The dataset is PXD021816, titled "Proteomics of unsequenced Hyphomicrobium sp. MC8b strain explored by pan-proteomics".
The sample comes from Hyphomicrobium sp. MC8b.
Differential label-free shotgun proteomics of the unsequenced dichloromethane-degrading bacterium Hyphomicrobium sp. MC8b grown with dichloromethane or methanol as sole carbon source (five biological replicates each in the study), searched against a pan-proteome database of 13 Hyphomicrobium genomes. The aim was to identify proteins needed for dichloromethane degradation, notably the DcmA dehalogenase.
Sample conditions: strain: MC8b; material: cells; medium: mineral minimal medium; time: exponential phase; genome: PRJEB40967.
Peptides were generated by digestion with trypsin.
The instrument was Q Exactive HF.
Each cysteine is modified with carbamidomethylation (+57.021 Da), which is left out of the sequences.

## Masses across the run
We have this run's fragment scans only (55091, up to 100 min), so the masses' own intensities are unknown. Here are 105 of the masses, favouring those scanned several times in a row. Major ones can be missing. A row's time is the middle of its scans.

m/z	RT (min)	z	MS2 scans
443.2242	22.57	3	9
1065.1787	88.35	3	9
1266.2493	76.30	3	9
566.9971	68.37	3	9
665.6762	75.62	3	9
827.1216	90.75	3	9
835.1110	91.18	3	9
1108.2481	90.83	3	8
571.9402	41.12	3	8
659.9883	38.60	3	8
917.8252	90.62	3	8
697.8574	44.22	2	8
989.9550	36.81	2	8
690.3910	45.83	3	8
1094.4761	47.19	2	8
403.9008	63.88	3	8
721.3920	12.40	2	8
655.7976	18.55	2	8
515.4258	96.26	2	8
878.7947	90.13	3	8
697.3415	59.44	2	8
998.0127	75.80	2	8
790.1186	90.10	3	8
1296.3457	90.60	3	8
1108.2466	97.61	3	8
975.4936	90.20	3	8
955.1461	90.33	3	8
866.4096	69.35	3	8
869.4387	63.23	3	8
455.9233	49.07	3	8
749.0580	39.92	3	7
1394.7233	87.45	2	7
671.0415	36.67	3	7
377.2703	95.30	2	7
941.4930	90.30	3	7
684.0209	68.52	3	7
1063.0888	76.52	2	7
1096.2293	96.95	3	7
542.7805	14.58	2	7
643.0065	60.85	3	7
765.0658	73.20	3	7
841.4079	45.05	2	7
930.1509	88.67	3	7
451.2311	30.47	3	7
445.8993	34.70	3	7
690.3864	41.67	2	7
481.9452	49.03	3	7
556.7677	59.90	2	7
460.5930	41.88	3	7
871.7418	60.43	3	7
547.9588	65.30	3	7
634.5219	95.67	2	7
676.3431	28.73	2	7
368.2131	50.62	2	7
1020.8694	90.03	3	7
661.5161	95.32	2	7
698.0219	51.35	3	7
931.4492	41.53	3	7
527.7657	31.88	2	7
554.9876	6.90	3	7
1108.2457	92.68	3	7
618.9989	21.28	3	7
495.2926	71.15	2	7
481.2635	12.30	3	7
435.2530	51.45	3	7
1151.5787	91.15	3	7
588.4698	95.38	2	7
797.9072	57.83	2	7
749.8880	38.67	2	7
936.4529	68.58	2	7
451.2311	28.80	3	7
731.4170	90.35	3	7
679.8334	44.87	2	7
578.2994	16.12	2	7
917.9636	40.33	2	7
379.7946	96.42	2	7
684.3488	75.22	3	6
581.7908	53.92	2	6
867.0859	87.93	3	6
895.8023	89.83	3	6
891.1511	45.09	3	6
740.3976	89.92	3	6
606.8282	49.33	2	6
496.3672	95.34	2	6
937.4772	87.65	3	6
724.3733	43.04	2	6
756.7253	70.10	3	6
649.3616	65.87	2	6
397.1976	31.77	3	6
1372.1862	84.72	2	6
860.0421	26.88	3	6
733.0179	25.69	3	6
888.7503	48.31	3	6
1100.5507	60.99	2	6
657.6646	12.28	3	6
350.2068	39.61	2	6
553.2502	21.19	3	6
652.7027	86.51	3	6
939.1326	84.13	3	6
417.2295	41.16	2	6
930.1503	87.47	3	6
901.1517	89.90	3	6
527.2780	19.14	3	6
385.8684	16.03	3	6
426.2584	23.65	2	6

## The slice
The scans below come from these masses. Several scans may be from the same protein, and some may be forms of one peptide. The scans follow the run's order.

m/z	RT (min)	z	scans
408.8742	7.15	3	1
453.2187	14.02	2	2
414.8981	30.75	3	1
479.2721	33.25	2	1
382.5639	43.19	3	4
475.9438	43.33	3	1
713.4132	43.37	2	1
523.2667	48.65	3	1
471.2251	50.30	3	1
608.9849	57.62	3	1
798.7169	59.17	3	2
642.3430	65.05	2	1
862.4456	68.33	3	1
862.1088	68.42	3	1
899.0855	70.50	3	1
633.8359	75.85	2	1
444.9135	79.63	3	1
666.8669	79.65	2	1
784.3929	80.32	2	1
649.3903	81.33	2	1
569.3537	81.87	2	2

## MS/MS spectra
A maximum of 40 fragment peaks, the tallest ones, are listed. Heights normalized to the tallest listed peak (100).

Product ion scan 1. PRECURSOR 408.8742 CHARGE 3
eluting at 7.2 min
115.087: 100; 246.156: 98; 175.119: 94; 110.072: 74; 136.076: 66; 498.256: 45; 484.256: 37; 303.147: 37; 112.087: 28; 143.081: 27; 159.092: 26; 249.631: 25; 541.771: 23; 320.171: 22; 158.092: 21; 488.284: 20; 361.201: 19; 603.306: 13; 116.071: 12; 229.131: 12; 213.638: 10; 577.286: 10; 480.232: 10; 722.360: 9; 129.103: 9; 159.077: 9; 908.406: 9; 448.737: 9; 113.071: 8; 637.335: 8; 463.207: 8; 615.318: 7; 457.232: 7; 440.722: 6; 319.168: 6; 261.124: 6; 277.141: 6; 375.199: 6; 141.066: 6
Fragment assignments: 175.12 y(1) | 246.16 y(2) | 375.20 y(3) | 488.28 y(4) | 603.31 y(5) | 448.74 y(7)++ | 484.26 y(8)++ | 541.77 y(9)++ | 577.29 y(10)++ | 143.08 b(2) | 158.09 y(1)-NH3 | 229.13 y(2)-NH3 | 303.15 b(6)-NH3++ | 115.09 a(2) | 480.23 internal-DAHR | 110.07 Imm-H | 112.09 Imm-R-NH3
Match: AADAHRDLEAR (confident, 99%)
Source protein: NADPH2:quinone reductase (SAMN04488557_0991, A0A1I7N161, Hyphomicrobium facile)

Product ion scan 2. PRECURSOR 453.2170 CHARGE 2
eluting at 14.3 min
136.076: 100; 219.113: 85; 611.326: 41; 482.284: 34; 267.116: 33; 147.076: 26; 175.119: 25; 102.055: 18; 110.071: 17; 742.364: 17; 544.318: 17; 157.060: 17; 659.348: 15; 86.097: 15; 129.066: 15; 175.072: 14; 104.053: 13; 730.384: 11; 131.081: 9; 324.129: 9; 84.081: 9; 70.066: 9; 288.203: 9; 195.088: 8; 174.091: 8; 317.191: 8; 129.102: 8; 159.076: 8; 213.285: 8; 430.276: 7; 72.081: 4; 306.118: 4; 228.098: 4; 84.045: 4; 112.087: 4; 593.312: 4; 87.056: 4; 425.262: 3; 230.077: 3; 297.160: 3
Fragment assignments: 175.12 y(1) | 288.20 y(2) | 425.26 y(3) | 482.28 y(4) | 611.33 y(5) | 742.36 y(6) | 593.31 y(5)-H2O | 297.16 y(5)-H2O++ | 267.12 a(2) | 195.09 internal-GH | 306.12 internal-EGH-H2O | 324.13 internal-EGH | 84.05 Imm-E-H2O | 86.10 Imm-L/I | 102.06 Imm-E | 104.05 Imm-M | 110.07 Imm-H | 112.09 Imm-R-NH3 | 136.08 Imm-Y
Match: YMEGHLR (confident, 99%)
Source protein: diguanylate cyclase (SAMN04488557_0969, A0A1I7N133, Hyphomicrobium facile)

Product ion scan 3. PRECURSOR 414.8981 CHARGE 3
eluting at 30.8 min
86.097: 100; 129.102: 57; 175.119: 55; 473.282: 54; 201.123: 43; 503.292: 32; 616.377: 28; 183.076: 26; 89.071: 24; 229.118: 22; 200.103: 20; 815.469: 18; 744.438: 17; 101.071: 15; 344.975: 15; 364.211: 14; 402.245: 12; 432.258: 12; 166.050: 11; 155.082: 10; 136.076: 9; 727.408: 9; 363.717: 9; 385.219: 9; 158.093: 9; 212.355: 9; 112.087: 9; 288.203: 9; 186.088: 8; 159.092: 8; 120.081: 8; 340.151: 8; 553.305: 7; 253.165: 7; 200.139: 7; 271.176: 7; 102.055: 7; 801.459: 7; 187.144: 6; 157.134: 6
Fragment assignments: 175.12 y(1) | 432.26 y(3) | 503.29 y(4) | 616.38 y(5) | 744.44 y(6) | 815.47 y(7) | 200.10 b(2) | 158.09 y(1)-NH3 | 727.41 y(6)-NH3 | 363.72 y(6)-H2O++ | 364.21 y(6)-NH3++ | 183.08 b(2)-NH3 | 200.14 internal-AK | 201.12 internal-DL-CO | 229.12 internal-DL | 86.10 Imm-L/I | 101.07 Imm-Q | 102.06 Imm-E | 112.09 Imm-R-NH3
Match: AQDLAQLAKER (confident, 99%)
Source protein: Gamma-glutamylmethylamide synthetase (SAMN04488557_3090, A0A1I7NRI7, Hyphomicrobium facile)

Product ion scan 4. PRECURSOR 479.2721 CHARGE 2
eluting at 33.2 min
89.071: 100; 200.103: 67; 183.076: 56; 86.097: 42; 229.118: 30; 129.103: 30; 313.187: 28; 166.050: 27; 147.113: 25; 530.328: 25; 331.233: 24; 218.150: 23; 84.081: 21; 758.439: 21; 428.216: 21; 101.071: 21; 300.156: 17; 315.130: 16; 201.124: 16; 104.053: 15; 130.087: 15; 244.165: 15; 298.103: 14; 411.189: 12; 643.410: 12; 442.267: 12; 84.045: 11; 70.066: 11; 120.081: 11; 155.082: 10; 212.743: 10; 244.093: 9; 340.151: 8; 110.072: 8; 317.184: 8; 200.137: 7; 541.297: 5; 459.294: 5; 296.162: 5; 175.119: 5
Relative to scan 3, the neutral mass is about 285.14 Da lighter. Recurring here: scan 3's b(2). Moved by the same mass: that scan's y(3) to 147.11 (y(1) here), y(4) to 218.15 (y(2) here), y(5) to 331.23 (y(3) here), y(6) to 459.29 (y(4) here), y(7) to 530.33 (y(5) here).
Fragment assignments: 147.11 y(1) | 218.15 y(2) | 331.23 y(3) | 459.29 y(4) | 530.33 y(5) | 643.41 y(6) | 758.44 y(7) | 200.10 b(2) | 315.13 b(3) | 428.22 b(4) | 129.10 y(1)-H2O | 130.09 y(1)-NH3 | 200.14 y(2)-H2O | 201.12 y(2)-NH3 | 442.27 y(4)-NH3 | 183.08 b(2)-NH3 | 298.10 b(3)-NH3 | 411.19 b(4)-NH3 | 229.12 internal-DL | 244.09 internal-QD | 300.16 internal-DLA | 313.19 internal-LAQ | 84.05 Imm-Q-NH3 | 84.08 Imm-K-NH3 | 86.10 Imm-L/I | 101.07 Imm-Q
Match: AQDLAQLAK (confident, 99%)
Source protein: Gamma-glutamylmethylamide synthetase (SAMN04488557_3090, A0A1I7NRI7, Hyphomicrobium facile)

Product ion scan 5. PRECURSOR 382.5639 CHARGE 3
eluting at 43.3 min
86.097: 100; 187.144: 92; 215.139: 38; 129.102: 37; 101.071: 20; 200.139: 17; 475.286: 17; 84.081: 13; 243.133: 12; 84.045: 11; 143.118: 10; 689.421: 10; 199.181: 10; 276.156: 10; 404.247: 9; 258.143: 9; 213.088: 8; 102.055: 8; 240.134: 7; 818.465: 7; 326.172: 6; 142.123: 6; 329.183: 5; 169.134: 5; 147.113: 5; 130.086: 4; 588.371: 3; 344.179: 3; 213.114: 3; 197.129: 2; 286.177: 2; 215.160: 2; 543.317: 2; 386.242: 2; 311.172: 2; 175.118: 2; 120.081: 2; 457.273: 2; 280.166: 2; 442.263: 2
Fragment assignments: -
Match: no confident match

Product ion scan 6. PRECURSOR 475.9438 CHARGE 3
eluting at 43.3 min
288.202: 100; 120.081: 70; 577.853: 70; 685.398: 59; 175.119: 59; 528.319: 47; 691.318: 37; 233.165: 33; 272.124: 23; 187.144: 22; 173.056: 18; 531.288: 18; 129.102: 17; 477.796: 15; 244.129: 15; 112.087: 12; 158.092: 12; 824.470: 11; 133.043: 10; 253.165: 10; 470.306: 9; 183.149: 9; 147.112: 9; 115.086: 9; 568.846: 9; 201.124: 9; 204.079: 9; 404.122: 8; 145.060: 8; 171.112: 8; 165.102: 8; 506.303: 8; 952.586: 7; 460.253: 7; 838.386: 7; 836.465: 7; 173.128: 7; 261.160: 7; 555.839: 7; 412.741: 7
Fragment assignments: 175.12 y(1) | 685.40 y(7) | 477.80 y(9)++ | 528.32 y(10)++ | 577.85 y(11)++ | 173.06 b(2) | 272.12 b(3) | 158.09 y(1)-NH3 | 165.10 y(3)-H2O++ | 824.47 y(8)-NH3 | 412.74 y(8)-NH3++ | 568.85 y(11)-H2O++ | 145.06 a(2) | 244.13 a(3) | 173.13 internal-VT-CO | 201.12 internal-VT | 470.31 internal-VTIR | 112.09 Imm-R-NH3
Match: DGVVTIRPIAGTAR (fairly confident, 90%)
Source protein: a variant or close relative of Anthranilate synthase component 1 (trpE, A0A1I7NWA3, Hyphomicrobium facile)

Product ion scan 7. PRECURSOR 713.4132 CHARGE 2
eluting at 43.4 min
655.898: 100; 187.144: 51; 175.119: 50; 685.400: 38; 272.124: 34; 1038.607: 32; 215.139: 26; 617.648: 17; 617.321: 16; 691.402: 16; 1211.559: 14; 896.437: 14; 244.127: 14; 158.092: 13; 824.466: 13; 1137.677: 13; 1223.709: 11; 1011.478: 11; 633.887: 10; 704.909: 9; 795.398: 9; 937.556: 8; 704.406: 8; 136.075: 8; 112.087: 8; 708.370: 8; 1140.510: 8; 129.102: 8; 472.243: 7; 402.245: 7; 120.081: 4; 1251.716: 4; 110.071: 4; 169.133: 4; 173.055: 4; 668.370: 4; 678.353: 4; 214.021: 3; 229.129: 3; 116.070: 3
Same neutral mass as scan 6, at another charge and at about the same time. The peaks in common include that scan's b(2), b(3), y(1) and y(7).
Fragment assignments: 175.12 y(1) | 685.40 y(7) | 655.90 y(13)++ | 173.06 b(2) | 272.12 b(3) | 472.24 b(5) | 1251.72 b(13) | 158.09 y(1)-NH3 | 229.13 y(2)-NH3 | 668.37 y(7)-NH3 | 824.47 y(8)-NH3 | 937.56 y(9)-NH3 | 1038.61 y(10)-NH3 | 1137.68 y(11)-NH3 | 244.13 a(3) | 1223.71 a(13) | 704.41 prec-H2O++ | 187.14 internal-TI-CO | 215.14 internal-TI | 112.09 Imm-R-NH3 | 704.91 prec-H2O++ M+1
Match: DGVVTIRPIAGTAR (fairly confident, 90%)
Source protein: a variant or close relative of Anthranilate synthase component 1 (trpE, A0A1I7NWA3, Hyphomicrobium facile)

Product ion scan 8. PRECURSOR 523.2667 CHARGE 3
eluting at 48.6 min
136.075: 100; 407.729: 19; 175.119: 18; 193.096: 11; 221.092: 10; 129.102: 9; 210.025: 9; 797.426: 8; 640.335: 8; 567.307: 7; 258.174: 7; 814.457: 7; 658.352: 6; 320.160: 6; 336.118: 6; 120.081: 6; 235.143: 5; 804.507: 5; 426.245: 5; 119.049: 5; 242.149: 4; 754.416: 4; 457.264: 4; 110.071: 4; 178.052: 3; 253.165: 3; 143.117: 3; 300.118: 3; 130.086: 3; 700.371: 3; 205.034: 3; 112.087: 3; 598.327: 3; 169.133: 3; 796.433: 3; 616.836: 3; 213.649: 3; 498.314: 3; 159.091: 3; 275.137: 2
Fragment assignments: 175.12 y(1) | 258.17 y(4)++ | 814.46 y(7) | 407.73 y(7)++ | 457.26 y(8)++ | 567.31 y(10)++ | 616.84 y(11)++ | 336.12 b(3) | 498.31 y(4)-NH3 | 700.37 y(6)-NH3 | 796.43 y(7)-H2O | 797.43 y(7)-NH3 | 193.10 internal-GY-CO | 221.09 internal-GY | 300.12 internal-PSD | 320.16 internal-GYV | 640.34 internal-PSDALR | 112.09 Imm-R-NH3 | 136.08 Imm-Y
Match: DGYVGYVPSDALRR (fairly confident, 90%)
Source protein: NLP/P60 protein (HYPDE_24158, N0B2X7, Hyphomicrobium denitrificans)

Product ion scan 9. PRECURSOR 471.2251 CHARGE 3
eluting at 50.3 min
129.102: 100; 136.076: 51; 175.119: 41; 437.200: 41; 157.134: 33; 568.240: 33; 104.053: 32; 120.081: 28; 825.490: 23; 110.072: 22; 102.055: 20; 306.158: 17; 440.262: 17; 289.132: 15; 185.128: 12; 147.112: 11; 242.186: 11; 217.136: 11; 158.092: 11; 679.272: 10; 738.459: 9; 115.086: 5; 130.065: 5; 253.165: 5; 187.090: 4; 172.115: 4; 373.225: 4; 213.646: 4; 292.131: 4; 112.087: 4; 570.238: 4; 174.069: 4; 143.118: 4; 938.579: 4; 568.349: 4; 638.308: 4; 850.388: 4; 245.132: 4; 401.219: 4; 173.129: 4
Fragment assignments: 175.12 y(1) | 306.16 y(2) | 437.20 y(3) | 568.24 y(4) | 242.19 b(2) | 373.23 b(3) | 158.09 y(1)-NH3 | 289.13 y(2)-NH3 | 679.27 y(5)-H2O | 102.06 Imm-E | 104.05 Imm-M | 112.09 Imm-R-NH3
Match: LKMLNDEMMMR (fairly confident, 90%)
Source protein: a variant or close relative of diguanylate cyclase (SAMN04488557_0969, A0A1I7N133, Hyphomicrobium facile)

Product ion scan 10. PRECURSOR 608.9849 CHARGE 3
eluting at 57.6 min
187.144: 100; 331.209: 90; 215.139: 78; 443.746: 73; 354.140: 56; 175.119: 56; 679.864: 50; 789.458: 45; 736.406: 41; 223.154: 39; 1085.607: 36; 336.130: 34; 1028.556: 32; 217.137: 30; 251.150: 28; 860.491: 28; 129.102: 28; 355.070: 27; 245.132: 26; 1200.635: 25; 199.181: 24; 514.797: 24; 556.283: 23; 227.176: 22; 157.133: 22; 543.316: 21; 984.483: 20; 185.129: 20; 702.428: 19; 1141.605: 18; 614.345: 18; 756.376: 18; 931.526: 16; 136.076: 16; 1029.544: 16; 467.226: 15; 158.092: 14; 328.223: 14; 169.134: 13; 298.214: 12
Fragment assignments: 175.12 y(1) | 331.21 y(3) | 443.75 y(8)++ | 614.35 y(11)++ | 679.86 y(12)++ | 736.41 y(13)++ | 354.14 b(3) | 467.23 b(4) | 158.09 y(1)-NH3 | 756.38 y(7)-NH3 | 984.48 y(9)-NH3 | 336.13 b(3)-H2O
Match: SEHLMLLDLGRNDVGR (fairly confident, 90%)
Source protein: Anthranilate synthase component 1 (trpE, A0A1I7NWA3, Hyphomicrobium facile)

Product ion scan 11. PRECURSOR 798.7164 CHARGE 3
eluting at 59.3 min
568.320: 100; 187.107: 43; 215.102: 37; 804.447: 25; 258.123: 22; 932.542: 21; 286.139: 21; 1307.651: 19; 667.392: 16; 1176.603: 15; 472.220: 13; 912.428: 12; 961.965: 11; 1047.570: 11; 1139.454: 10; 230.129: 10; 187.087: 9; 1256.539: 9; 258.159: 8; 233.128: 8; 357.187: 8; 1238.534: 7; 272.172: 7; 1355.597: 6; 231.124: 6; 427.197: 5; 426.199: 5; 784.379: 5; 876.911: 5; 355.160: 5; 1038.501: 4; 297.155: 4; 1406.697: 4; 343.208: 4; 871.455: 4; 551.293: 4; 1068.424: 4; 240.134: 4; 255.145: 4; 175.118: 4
Fragment assignments: 175.12 y(1) | 272.17 y(2) | 343.21 y(3) | 568.32 y(5) | 667.39 y(6) | 804.45 y(7) | 932.54 y(8) | 1047.57 y(9) | 1176.60 y(10) | 1307.65 y(11) | 876.91 y(15)++ | 912.43 y(16)++ | 961.97 y(17)++ | 215.10 b(2) | 286.14 b(3) | 472.22 b(4) | 255.15 y(2)-NH3 | 551.29 y(5)-NH3 | 187.11 a(2) | 230.13 internal-AW-CO | 258.12 internal-AW | 297.16 internal-PQA
Match: DVAWVAADCVMEDKHVPQAPR (confident, 99%)
Source protein: Gamma-glutamylmethylamide synthetase (SAMN04488557_3090, A0A1I7NRI7, Hyphomicrobium facile)

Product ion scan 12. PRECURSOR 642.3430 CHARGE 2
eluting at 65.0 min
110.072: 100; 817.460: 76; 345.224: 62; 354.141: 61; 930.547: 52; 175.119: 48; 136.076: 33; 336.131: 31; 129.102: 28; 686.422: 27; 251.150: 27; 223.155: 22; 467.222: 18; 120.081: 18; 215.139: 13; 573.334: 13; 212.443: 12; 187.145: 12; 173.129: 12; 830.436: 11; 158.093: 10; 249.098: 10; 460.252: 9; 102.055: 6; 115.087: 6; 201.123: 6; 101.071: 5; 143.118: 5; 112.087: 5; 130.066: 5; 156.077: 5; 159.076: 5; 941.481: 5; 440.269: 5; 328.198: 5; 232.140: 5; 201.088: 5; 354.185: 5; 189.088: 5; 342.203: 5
Relative to scan 10, the neutral mass is about 541.26 Da lighter. Shared peaks include scan 10's b(3), b(4) and y(1).
Fragment assignments: 175.12 y(1) | 232.14 y(2) | 345.22 y(3) | 460.25 y(4) | 573.33 y(5) | 686.42 y(6) | 817.46 y(7) | 930.55 y(8) | 354.14 b(3) | 467.22 b(4) | 158.09 y(1)-NH3 | 328.20 y(3)-NH3 | 336.13 b(3)-H2O | 189.09 a(2) | 223.16 internal-HL-CO | 251.15 internal-HL | 342.20 internal-LLD | 102.06 Imm-E | 110.07 Imm-H | 112.09 Imm-R-NH3
Match: SEHLMLLDLGR (confident, 99%)
Source protein: Anthranilate synthase component 1 (trpE, A0A1I7NWA3, Hyphomicrobium facile)

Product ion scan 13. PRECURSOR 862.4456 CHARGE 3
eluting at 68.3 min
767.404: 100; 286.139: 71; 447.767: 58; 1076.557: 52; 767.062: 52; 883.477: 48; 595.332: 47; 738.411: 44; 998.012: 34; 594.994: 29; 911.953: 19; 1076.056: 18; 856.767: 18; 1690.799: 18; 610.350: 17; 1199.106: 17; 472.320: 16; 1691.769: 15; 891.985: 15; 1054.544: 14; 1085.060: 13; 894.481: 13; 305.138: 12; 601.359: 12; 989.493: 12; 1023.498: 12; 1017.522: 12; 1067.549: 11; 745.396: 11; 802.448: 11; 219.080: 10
Fragment assignments: 472.32 y(4) | 601.36 y(5) | 447.77 y(7)++ | 610.35 y(10)++ | 891.99 y(14)++ | 767.06 y(19)+++ | 286.14 b(3) | 1690.80 b(15) | 745.40 y(12)-NH3++ | 883.48 y(14)-NH3++ | 998.01 y(16)-NH3++ | 1076.06 y(18)-NH3++ | 1199.11 y(20)-NH3++ | 767.40 y(19)+++ M+1 | 1076.56 y(18)-NH3++ M+1
Match: GLDMGVNDYLMRPIDRHELLAR via the M+1 peak (leaning, 80%) or GLDMGVN(+0.98)DYLMRPIDRHELLAR (doubtful, 5%)
A deamidated peptide is hard to tell from a heavier isotope of the unmodified one.
Source protein: diguanylate cyclase (SAMN04488557_0969, A0A1I7N133, Hyphomicrobium facile)

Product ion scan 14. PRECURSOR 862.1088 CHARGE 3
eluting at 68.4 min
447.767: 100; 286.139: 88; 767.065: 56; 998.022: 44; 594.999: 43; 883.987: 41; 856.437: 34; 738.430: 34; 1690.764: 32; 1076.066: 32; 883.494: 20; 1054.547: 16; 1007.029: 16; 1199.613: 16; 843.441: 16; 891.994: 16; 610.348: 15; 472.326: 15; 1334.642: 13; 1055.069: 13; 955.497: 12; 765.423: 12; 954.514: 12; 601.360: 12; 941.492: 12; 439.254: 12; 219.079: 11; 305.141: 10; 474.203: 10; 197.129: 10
Fragment assignments: 472.33 y(4) | 601.36 y(5) | 738.43 y(6) | 447.77 y(7)++ | 610.35 y(10)++ | 891.99 y(14)++ | 767.07 y(19)+++ | 286.14 b(3) | 474.20 b(5) | 1690.76 b(15) | 439.25 y(7)-NH3++ | 883.49 y(14)-NH3++ | 998.02 y(16)-NH3++ | 1076.07 y(18)-NH3++ | 856.44 prec-NH3+++
Match: GLDMGVNDYLMRPIDRHELLAR (fairly confident, 90%)
Source protein: diguanylate cyclase (SAMN04488557_0969, A0A1I7N133, Hyphomicrobium facile)

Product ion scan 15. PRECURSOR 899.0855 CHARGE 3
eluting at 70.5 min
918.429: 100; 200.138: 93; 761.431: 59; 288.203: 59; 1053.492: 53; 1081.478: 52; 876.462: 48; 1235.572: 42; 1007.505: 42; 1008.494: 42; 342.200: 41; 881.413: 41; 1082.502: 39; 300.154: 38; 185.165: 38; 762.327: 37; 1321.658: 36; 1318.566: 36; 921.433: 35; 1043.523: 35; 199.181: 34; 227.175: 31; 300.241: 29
Fragment assignments: 288.20 y(2) | 761.43 y(6) | 876.46 y(7) | 1007.51 y(8) | 762.33 b(7) | 918.43 b(9) | 1081.48 b(10) | 1053.49 a(10)
Match: RGPYAGCVGYFSANGEMDTCIVLR via the M+2 peak (fairly confident, 85%)
Source protein: Anthranilate synthase component 1 (trpE, A0A1I7NWA3, Hyphomicrobium facile)

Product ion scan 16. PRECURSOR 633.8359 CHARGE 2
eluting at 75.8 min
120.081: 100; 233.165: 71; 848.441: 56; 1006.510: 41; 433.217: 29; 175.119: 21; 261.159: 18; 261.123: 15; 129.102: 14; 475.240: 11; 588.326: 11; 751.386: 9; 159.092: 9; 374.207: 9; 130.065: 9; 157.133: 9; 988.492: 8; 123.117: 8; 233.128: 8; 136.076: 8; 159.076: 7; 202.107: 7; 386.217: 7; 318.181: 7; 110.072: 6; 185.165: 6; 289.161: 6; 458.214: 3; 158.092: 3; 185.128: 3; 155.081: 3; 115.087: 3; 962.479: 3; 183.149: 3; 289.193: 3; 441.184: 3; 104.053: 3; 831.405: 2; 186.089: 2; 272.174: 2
Fragment assignments: 175.12 y(1) | 289.16 y(3) | 475.24 y(4) | 588.33 y(5) | 751.39 y(6) | 848.44 y(7) | 1006.51 y(9) | 261.16 b(2) | 318.18 b(3) | 158.09 y(1)-NH3 | 458.21 y(4)-NH3 | 988.49 y(9)-H2O | 233.17 a(2) | 159.08 internal-GT | 233.13 internal-PY-CO | 261.12 internal-PY | 374.21 internal-PYL | 120.08 Imm-F | 136.08 Imm-Y | 159.09 Imm-W
Match: FIGTPYLWGGR (confident, 99%)
Source protein: NLP/P60 protein (HYPDE_24158, N0B2X7, Hyphomicrobium denitrificans)

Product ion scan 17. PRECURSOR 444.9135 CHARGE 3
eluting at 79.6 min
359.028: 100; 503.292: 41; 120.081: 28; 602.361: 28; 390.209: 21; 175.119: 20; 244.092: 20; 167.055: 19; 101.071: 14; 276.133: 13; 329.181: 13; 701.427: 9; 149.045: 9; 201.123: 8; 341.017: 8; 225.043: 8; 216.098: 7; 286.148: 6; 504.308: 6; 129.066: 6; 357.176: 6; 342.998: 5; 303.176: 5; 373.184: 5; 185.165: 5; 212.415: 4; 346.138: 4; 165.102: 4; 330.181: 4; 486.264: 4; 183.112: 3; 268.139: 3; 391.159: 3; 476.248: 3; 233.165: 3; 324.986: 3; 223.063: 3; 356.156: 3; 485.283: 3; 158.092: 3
Fragment assignments: 175.12 y(1) | 303.18 y(2) | 390.21 y(3) | 503.29 y(4) | 602.36 y(5) | 701.43 y(6) | 129.07 b(2) | 244.09 b(3) | 357.18 b(4) | 158.09 y(1)-NH3 | 286.15 y(2)-NH3 | 373.18 y(3)-NH3 | 485.28 y(4)-H2O | 486.26 y(4)-NH3 | 101.07 a(2) | 216.10 a(3) | 329.18 a(4) | 183.11 internal-LS-H2O | 201.12 internal-LS | 276.13 internal-FQ | 120.08 Imm-F
Match: AGDIFQVVLSQR (confident, 99%)
Source protein: Anthranilate synthase component 1 (trpE, A0A1I7NWA3, Hyphomicrobium facile)

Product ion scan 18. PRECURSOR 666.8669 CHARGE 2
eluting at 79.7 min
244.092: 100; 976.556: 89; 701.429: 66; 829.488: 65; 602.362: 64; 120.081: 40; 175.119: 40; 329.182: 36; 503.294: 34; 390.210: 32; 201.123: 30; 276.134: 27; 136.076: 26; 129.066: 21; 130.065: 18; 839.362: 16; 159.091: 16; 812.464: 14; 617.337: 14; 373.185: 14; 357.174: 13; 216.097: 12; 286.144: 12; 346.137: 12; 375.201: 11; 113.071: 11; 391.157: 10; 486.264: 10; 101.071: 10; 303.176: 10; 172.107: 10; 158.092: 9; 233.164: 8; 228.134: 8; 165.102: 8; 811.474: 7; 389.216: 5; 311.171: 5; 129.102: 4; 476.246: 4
Same neutral mass as scan 17, in a different charge state and at about the same time. Shared peaks include scan 17's b(3), b(4), y(1), y(2), y(3), y(4), y(5) and y(6).
Fragment assignments: 175.12 y(1) | 303.18 y(2) | 390.21 y(3) | 503.29 y(4) | 602.36 y(5) | 701.43 y(6) | 829.49 y(7) | 976.56 y(8) | 129.07 b(2) | 244.09 b(3) | 357.17 b(4) | 158.09 y(1)-NH3 | 373.19 y(3)-NH3 | 486.26 y(4)-NH3 | 811.47 y(7)-H2O | 812.46 y(7)-NH3 | 101.07 a(2) | 216.10 a(3) | 329.18 a(4) | 201.12 internal-LS | 228.13 internal-QV | 276.13 internal-FQ | 375.20 internal-FQV | 389.22 internal-IFQ | 120.08 Imm-F
Match: AGDIFQVVLSQR (confident, 99%)
Source protein: Anthranilate synthase component 1 (trpE, A0A1I7NWA3, Hyphomicrobium facile)

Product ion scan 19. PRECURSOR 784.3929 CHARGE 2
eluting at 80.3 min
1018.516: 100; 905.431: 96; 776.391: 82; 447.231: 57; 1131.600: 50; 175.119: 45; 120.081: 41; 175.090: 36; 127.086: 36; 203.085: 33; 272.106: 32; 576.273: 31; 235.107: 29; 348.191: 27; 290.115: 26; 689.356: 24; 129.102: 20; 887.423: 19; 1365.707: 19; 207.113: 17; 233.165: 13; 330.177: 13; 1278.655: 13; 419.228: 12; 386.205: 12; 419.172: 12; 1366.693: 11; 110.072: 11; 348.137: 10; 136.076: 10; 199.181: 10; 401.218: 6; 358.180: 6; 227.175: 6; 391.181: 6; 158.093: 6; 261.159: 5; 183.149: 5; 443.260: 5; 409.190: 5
Fragment assignments: 175.12 y(1) | 447.23 y(5) | 689.36 y(7) | 776.39 y(8) | 905.43 y(9) | 1018.52 y(10) | 1131.60 y(11) | 1278.66 y(12) | 1365.71 y(13) | 203.09 b(2) | 290.12 b(3) | 158.09 y(1)-NH3 | 887.42 y(9)-H2O | 272.11 b(3)-H2O | 419.17 b(4)-H2O | 175.09 a(2) | 199.18 internal-LL-CO | 207.11 internal-SF-CO | 227.18 internal-LL | 233.17 internal-FL-CO | 235.11 internal-SF | 261.16 internal-FL | 348.19 internal-SFL | 120.08 Imm-F
Match: AMSFLLESVE(+14.02)GGSAR (doubtful, 30%)
Source protein: Anthranilate synthase component 1 (trpE, A0A1I7NWA3, Hyphomicrobium facile), if the peptide is right

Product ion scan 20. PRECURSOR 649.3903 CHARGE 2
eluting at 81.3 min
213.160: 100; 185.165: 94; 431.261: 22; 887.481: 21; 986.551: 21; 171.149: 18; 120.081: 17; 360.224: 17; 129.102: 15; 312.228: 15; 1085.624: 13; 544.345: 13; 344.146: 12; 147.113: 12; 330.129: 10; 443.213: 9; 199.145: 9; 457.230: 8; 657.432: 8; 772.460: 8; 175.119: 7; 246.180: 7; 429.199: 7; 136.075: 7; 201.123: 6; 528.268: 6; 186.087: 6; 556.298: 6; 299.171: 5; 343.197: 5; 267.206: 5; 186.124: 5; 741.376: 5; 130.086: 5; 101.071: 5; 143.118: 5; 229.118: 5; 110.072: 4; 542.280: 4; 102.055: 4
Fragment assignments: 147.11 y(1) | 246.18 y(2) | 360.22 y(3) | 431.26 y(4) | 544.35 y(5) | 657.43 y(6) | 772.46 y(7) | 887.48 y(8) | 986.55 y(9) | 1085.62 y(10) | 213.16 b(2) | 312.23 b(3) | 129.10 y(1)-H2O | 130.09 y(1)-NH3 | 343.20 y(3)-NH3 | 185.17 a(2) | 171.15 internal-VV-CO | 186.09 internal-AN | 199.15 internal-VV | 201.12 internal-DI-CO | 229.12 internal-DI | 299.17 internal-LAN | 330.13 internal-VDD | 344.15 internal-DDI | 429.20 internal-VVDD | 443.21 internal-VDDI | 457.23 internal-DDIL
Match: VLVVDDILANVK (confident, 99%)
Source protein: diguanylate cyclase (SAMN04488557_0969, A0A1I7N133, Hyphomicrobium facile)

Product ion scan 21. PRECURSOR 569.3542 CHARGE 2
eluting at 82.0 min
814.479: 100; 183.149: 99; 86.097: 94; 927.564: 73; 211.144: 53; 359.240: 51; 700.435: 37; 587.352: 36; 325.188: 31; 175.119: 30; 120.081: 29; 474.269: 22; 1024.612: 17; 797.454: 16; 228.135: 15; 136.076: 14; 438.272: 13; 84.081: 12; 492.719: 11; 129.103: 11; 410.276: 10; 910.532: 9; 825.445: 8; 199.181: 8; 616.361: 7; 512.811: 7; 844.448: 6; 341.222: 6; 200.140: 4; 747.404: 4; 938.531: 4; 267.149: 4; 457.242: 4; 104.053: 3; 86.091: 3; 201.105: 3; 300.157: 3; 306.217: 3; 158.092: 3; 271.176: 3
Fragment assignments: 175.12 y(1) | 359.24 y(3) | 474.27 y(4) | 587.35 y(5) | 700.44 y(6) | 814.48 y(7) | 927.56 y(8) | 1024.61 y(9) | 512.81 y(9)++ | 211.14 b(2) | 438.27 b(4) | 158.09 y(1)-NH3 | 271.18 y(2)-NH3 | 457.24 y(4)-NH3 | 797.45 y(7)-NH3 | 910.53 y(8)-NH3 | 306.22 b(3)-H2O | 183.15 a(2) | 410.28 a(4) | 200.14 internal-LN-CO | 228.14 internal-LN | 300.16 internal-LDA | 325.19 internal-PLN | 86.10 Imm-L/I
Match: LPLNLLDAIR (leaning, 65%) or LPLNLLDALR (doubtful, 35%)
The sequence fits with Ile and with Leu.
Source protein: Gamma-glutamylmethylamide synthetase (SAMN04488557_3090, A0A1I7NRI7, Hyphomicrobium facile)

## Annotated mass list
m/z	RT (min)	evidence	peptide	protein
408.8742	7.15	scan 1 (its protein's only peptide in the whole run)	AADAHRDLEAR	NADPH2:quinone reductase (A0A1I7N161) (rests on one peptide)
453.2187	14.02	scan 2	YMEGHLR	diguanylate cyclase (A0A1I7N133)
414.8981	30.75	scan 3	AQDLAQLAKER	Gamma-glutamylmethylamide synthetase (A0A1I7NRI7)
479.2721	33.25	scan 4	AQDLAQLAK	Gamma-glutamylmethylamide synthetase (A0A1I7NRI7)
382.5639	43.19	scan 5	unassigned	-
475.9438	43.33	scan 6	DGVVTIRPIAGTAR	a variant or close relative of trpE
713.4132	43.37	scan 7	DGVVTIRPIAGTAR	a variant or close relative of trpE
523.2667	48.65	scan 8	DGYVGYVPSDALRR	NLP/P60 protein (N0B2X7)
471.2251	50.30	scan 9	LKMLNDEMMMR	a variant or close relative of diguanylate cyclase (A0A1I7N133)
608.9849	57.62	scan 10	SEHLMLLDLGRNDVGR	trpE
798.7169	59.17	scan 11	DVAWVAADCVMEDKHVPQAPR	Gamma-glutamylmethylamide synthetase (A0A1I7NRI7)
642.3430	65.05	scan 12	SEHLMLLDLGR	trpE
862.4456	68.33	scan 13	GLDMGVNDYLMRPIDRHELLAR via the M+1 peak (uncertain)	diguanylate cyclase (A0A1I7N133)
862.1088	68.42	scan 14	GLDMGVNDYLMRPIDRHELLAR	diguanylate cyclase (A0A1I7N133)
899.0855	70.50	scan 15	RGPYAGCVGYFSANGEMDTCIVLR via the M+2 peak	trpE
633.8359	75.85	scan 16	FIGTPYLWGGR	NLP/P60 protein (N0B2X7)
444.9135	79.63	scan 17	AGDIFQVVLSQR	trpE
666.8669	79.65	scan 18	AGDIFQVVLSQR	trpE
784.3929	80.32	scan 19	AMSFLLESVE(+14.02)GGSAR (only a guess)	trpE, if the peptide is right
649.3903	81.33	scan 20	VLVVDDILANVK	diguanylate cyclase (A0A1I7N133)
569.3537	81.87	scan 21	LPLNLLDAIR (I or L uncertain)	Gamma-glutamylmethylamide synthetase (A0A1I7NRI7)

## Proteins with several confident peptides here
- Scans 2, 9, 13, 14 and 20: 4 peptides of diguanylate cyclase (SAMN04488557_0969, A0A1I7N133, Hyphomicrobium facile) or of its close relatives.
- Scans 3, 4, 11 and 21: 4 peptides of Gamma-glutamylmethylamide synthetase (SAMN04488557_3090, A0A1I7NRI7, Hyphomicrobium facile). These scans cover residues 2-12, 81-101 and 380-389 of its 435 residues.
- Scans 6, 7, 10, 12, 15, 17 and 18: 5 peptides of Anthranilate synthase component 1 (trpE, A0A1I7NWA3, Hyphomicrobium facile) or of its close relatives. Scan 19 may belong here too.
- Scans 8 and 16: 2 peptides of NLP/P60 protein (HYPDE_24158, N0B2X7, Hyphomicrobium denitrificans). These scans cover residues 90-103 and 179-189 of its 297 residues.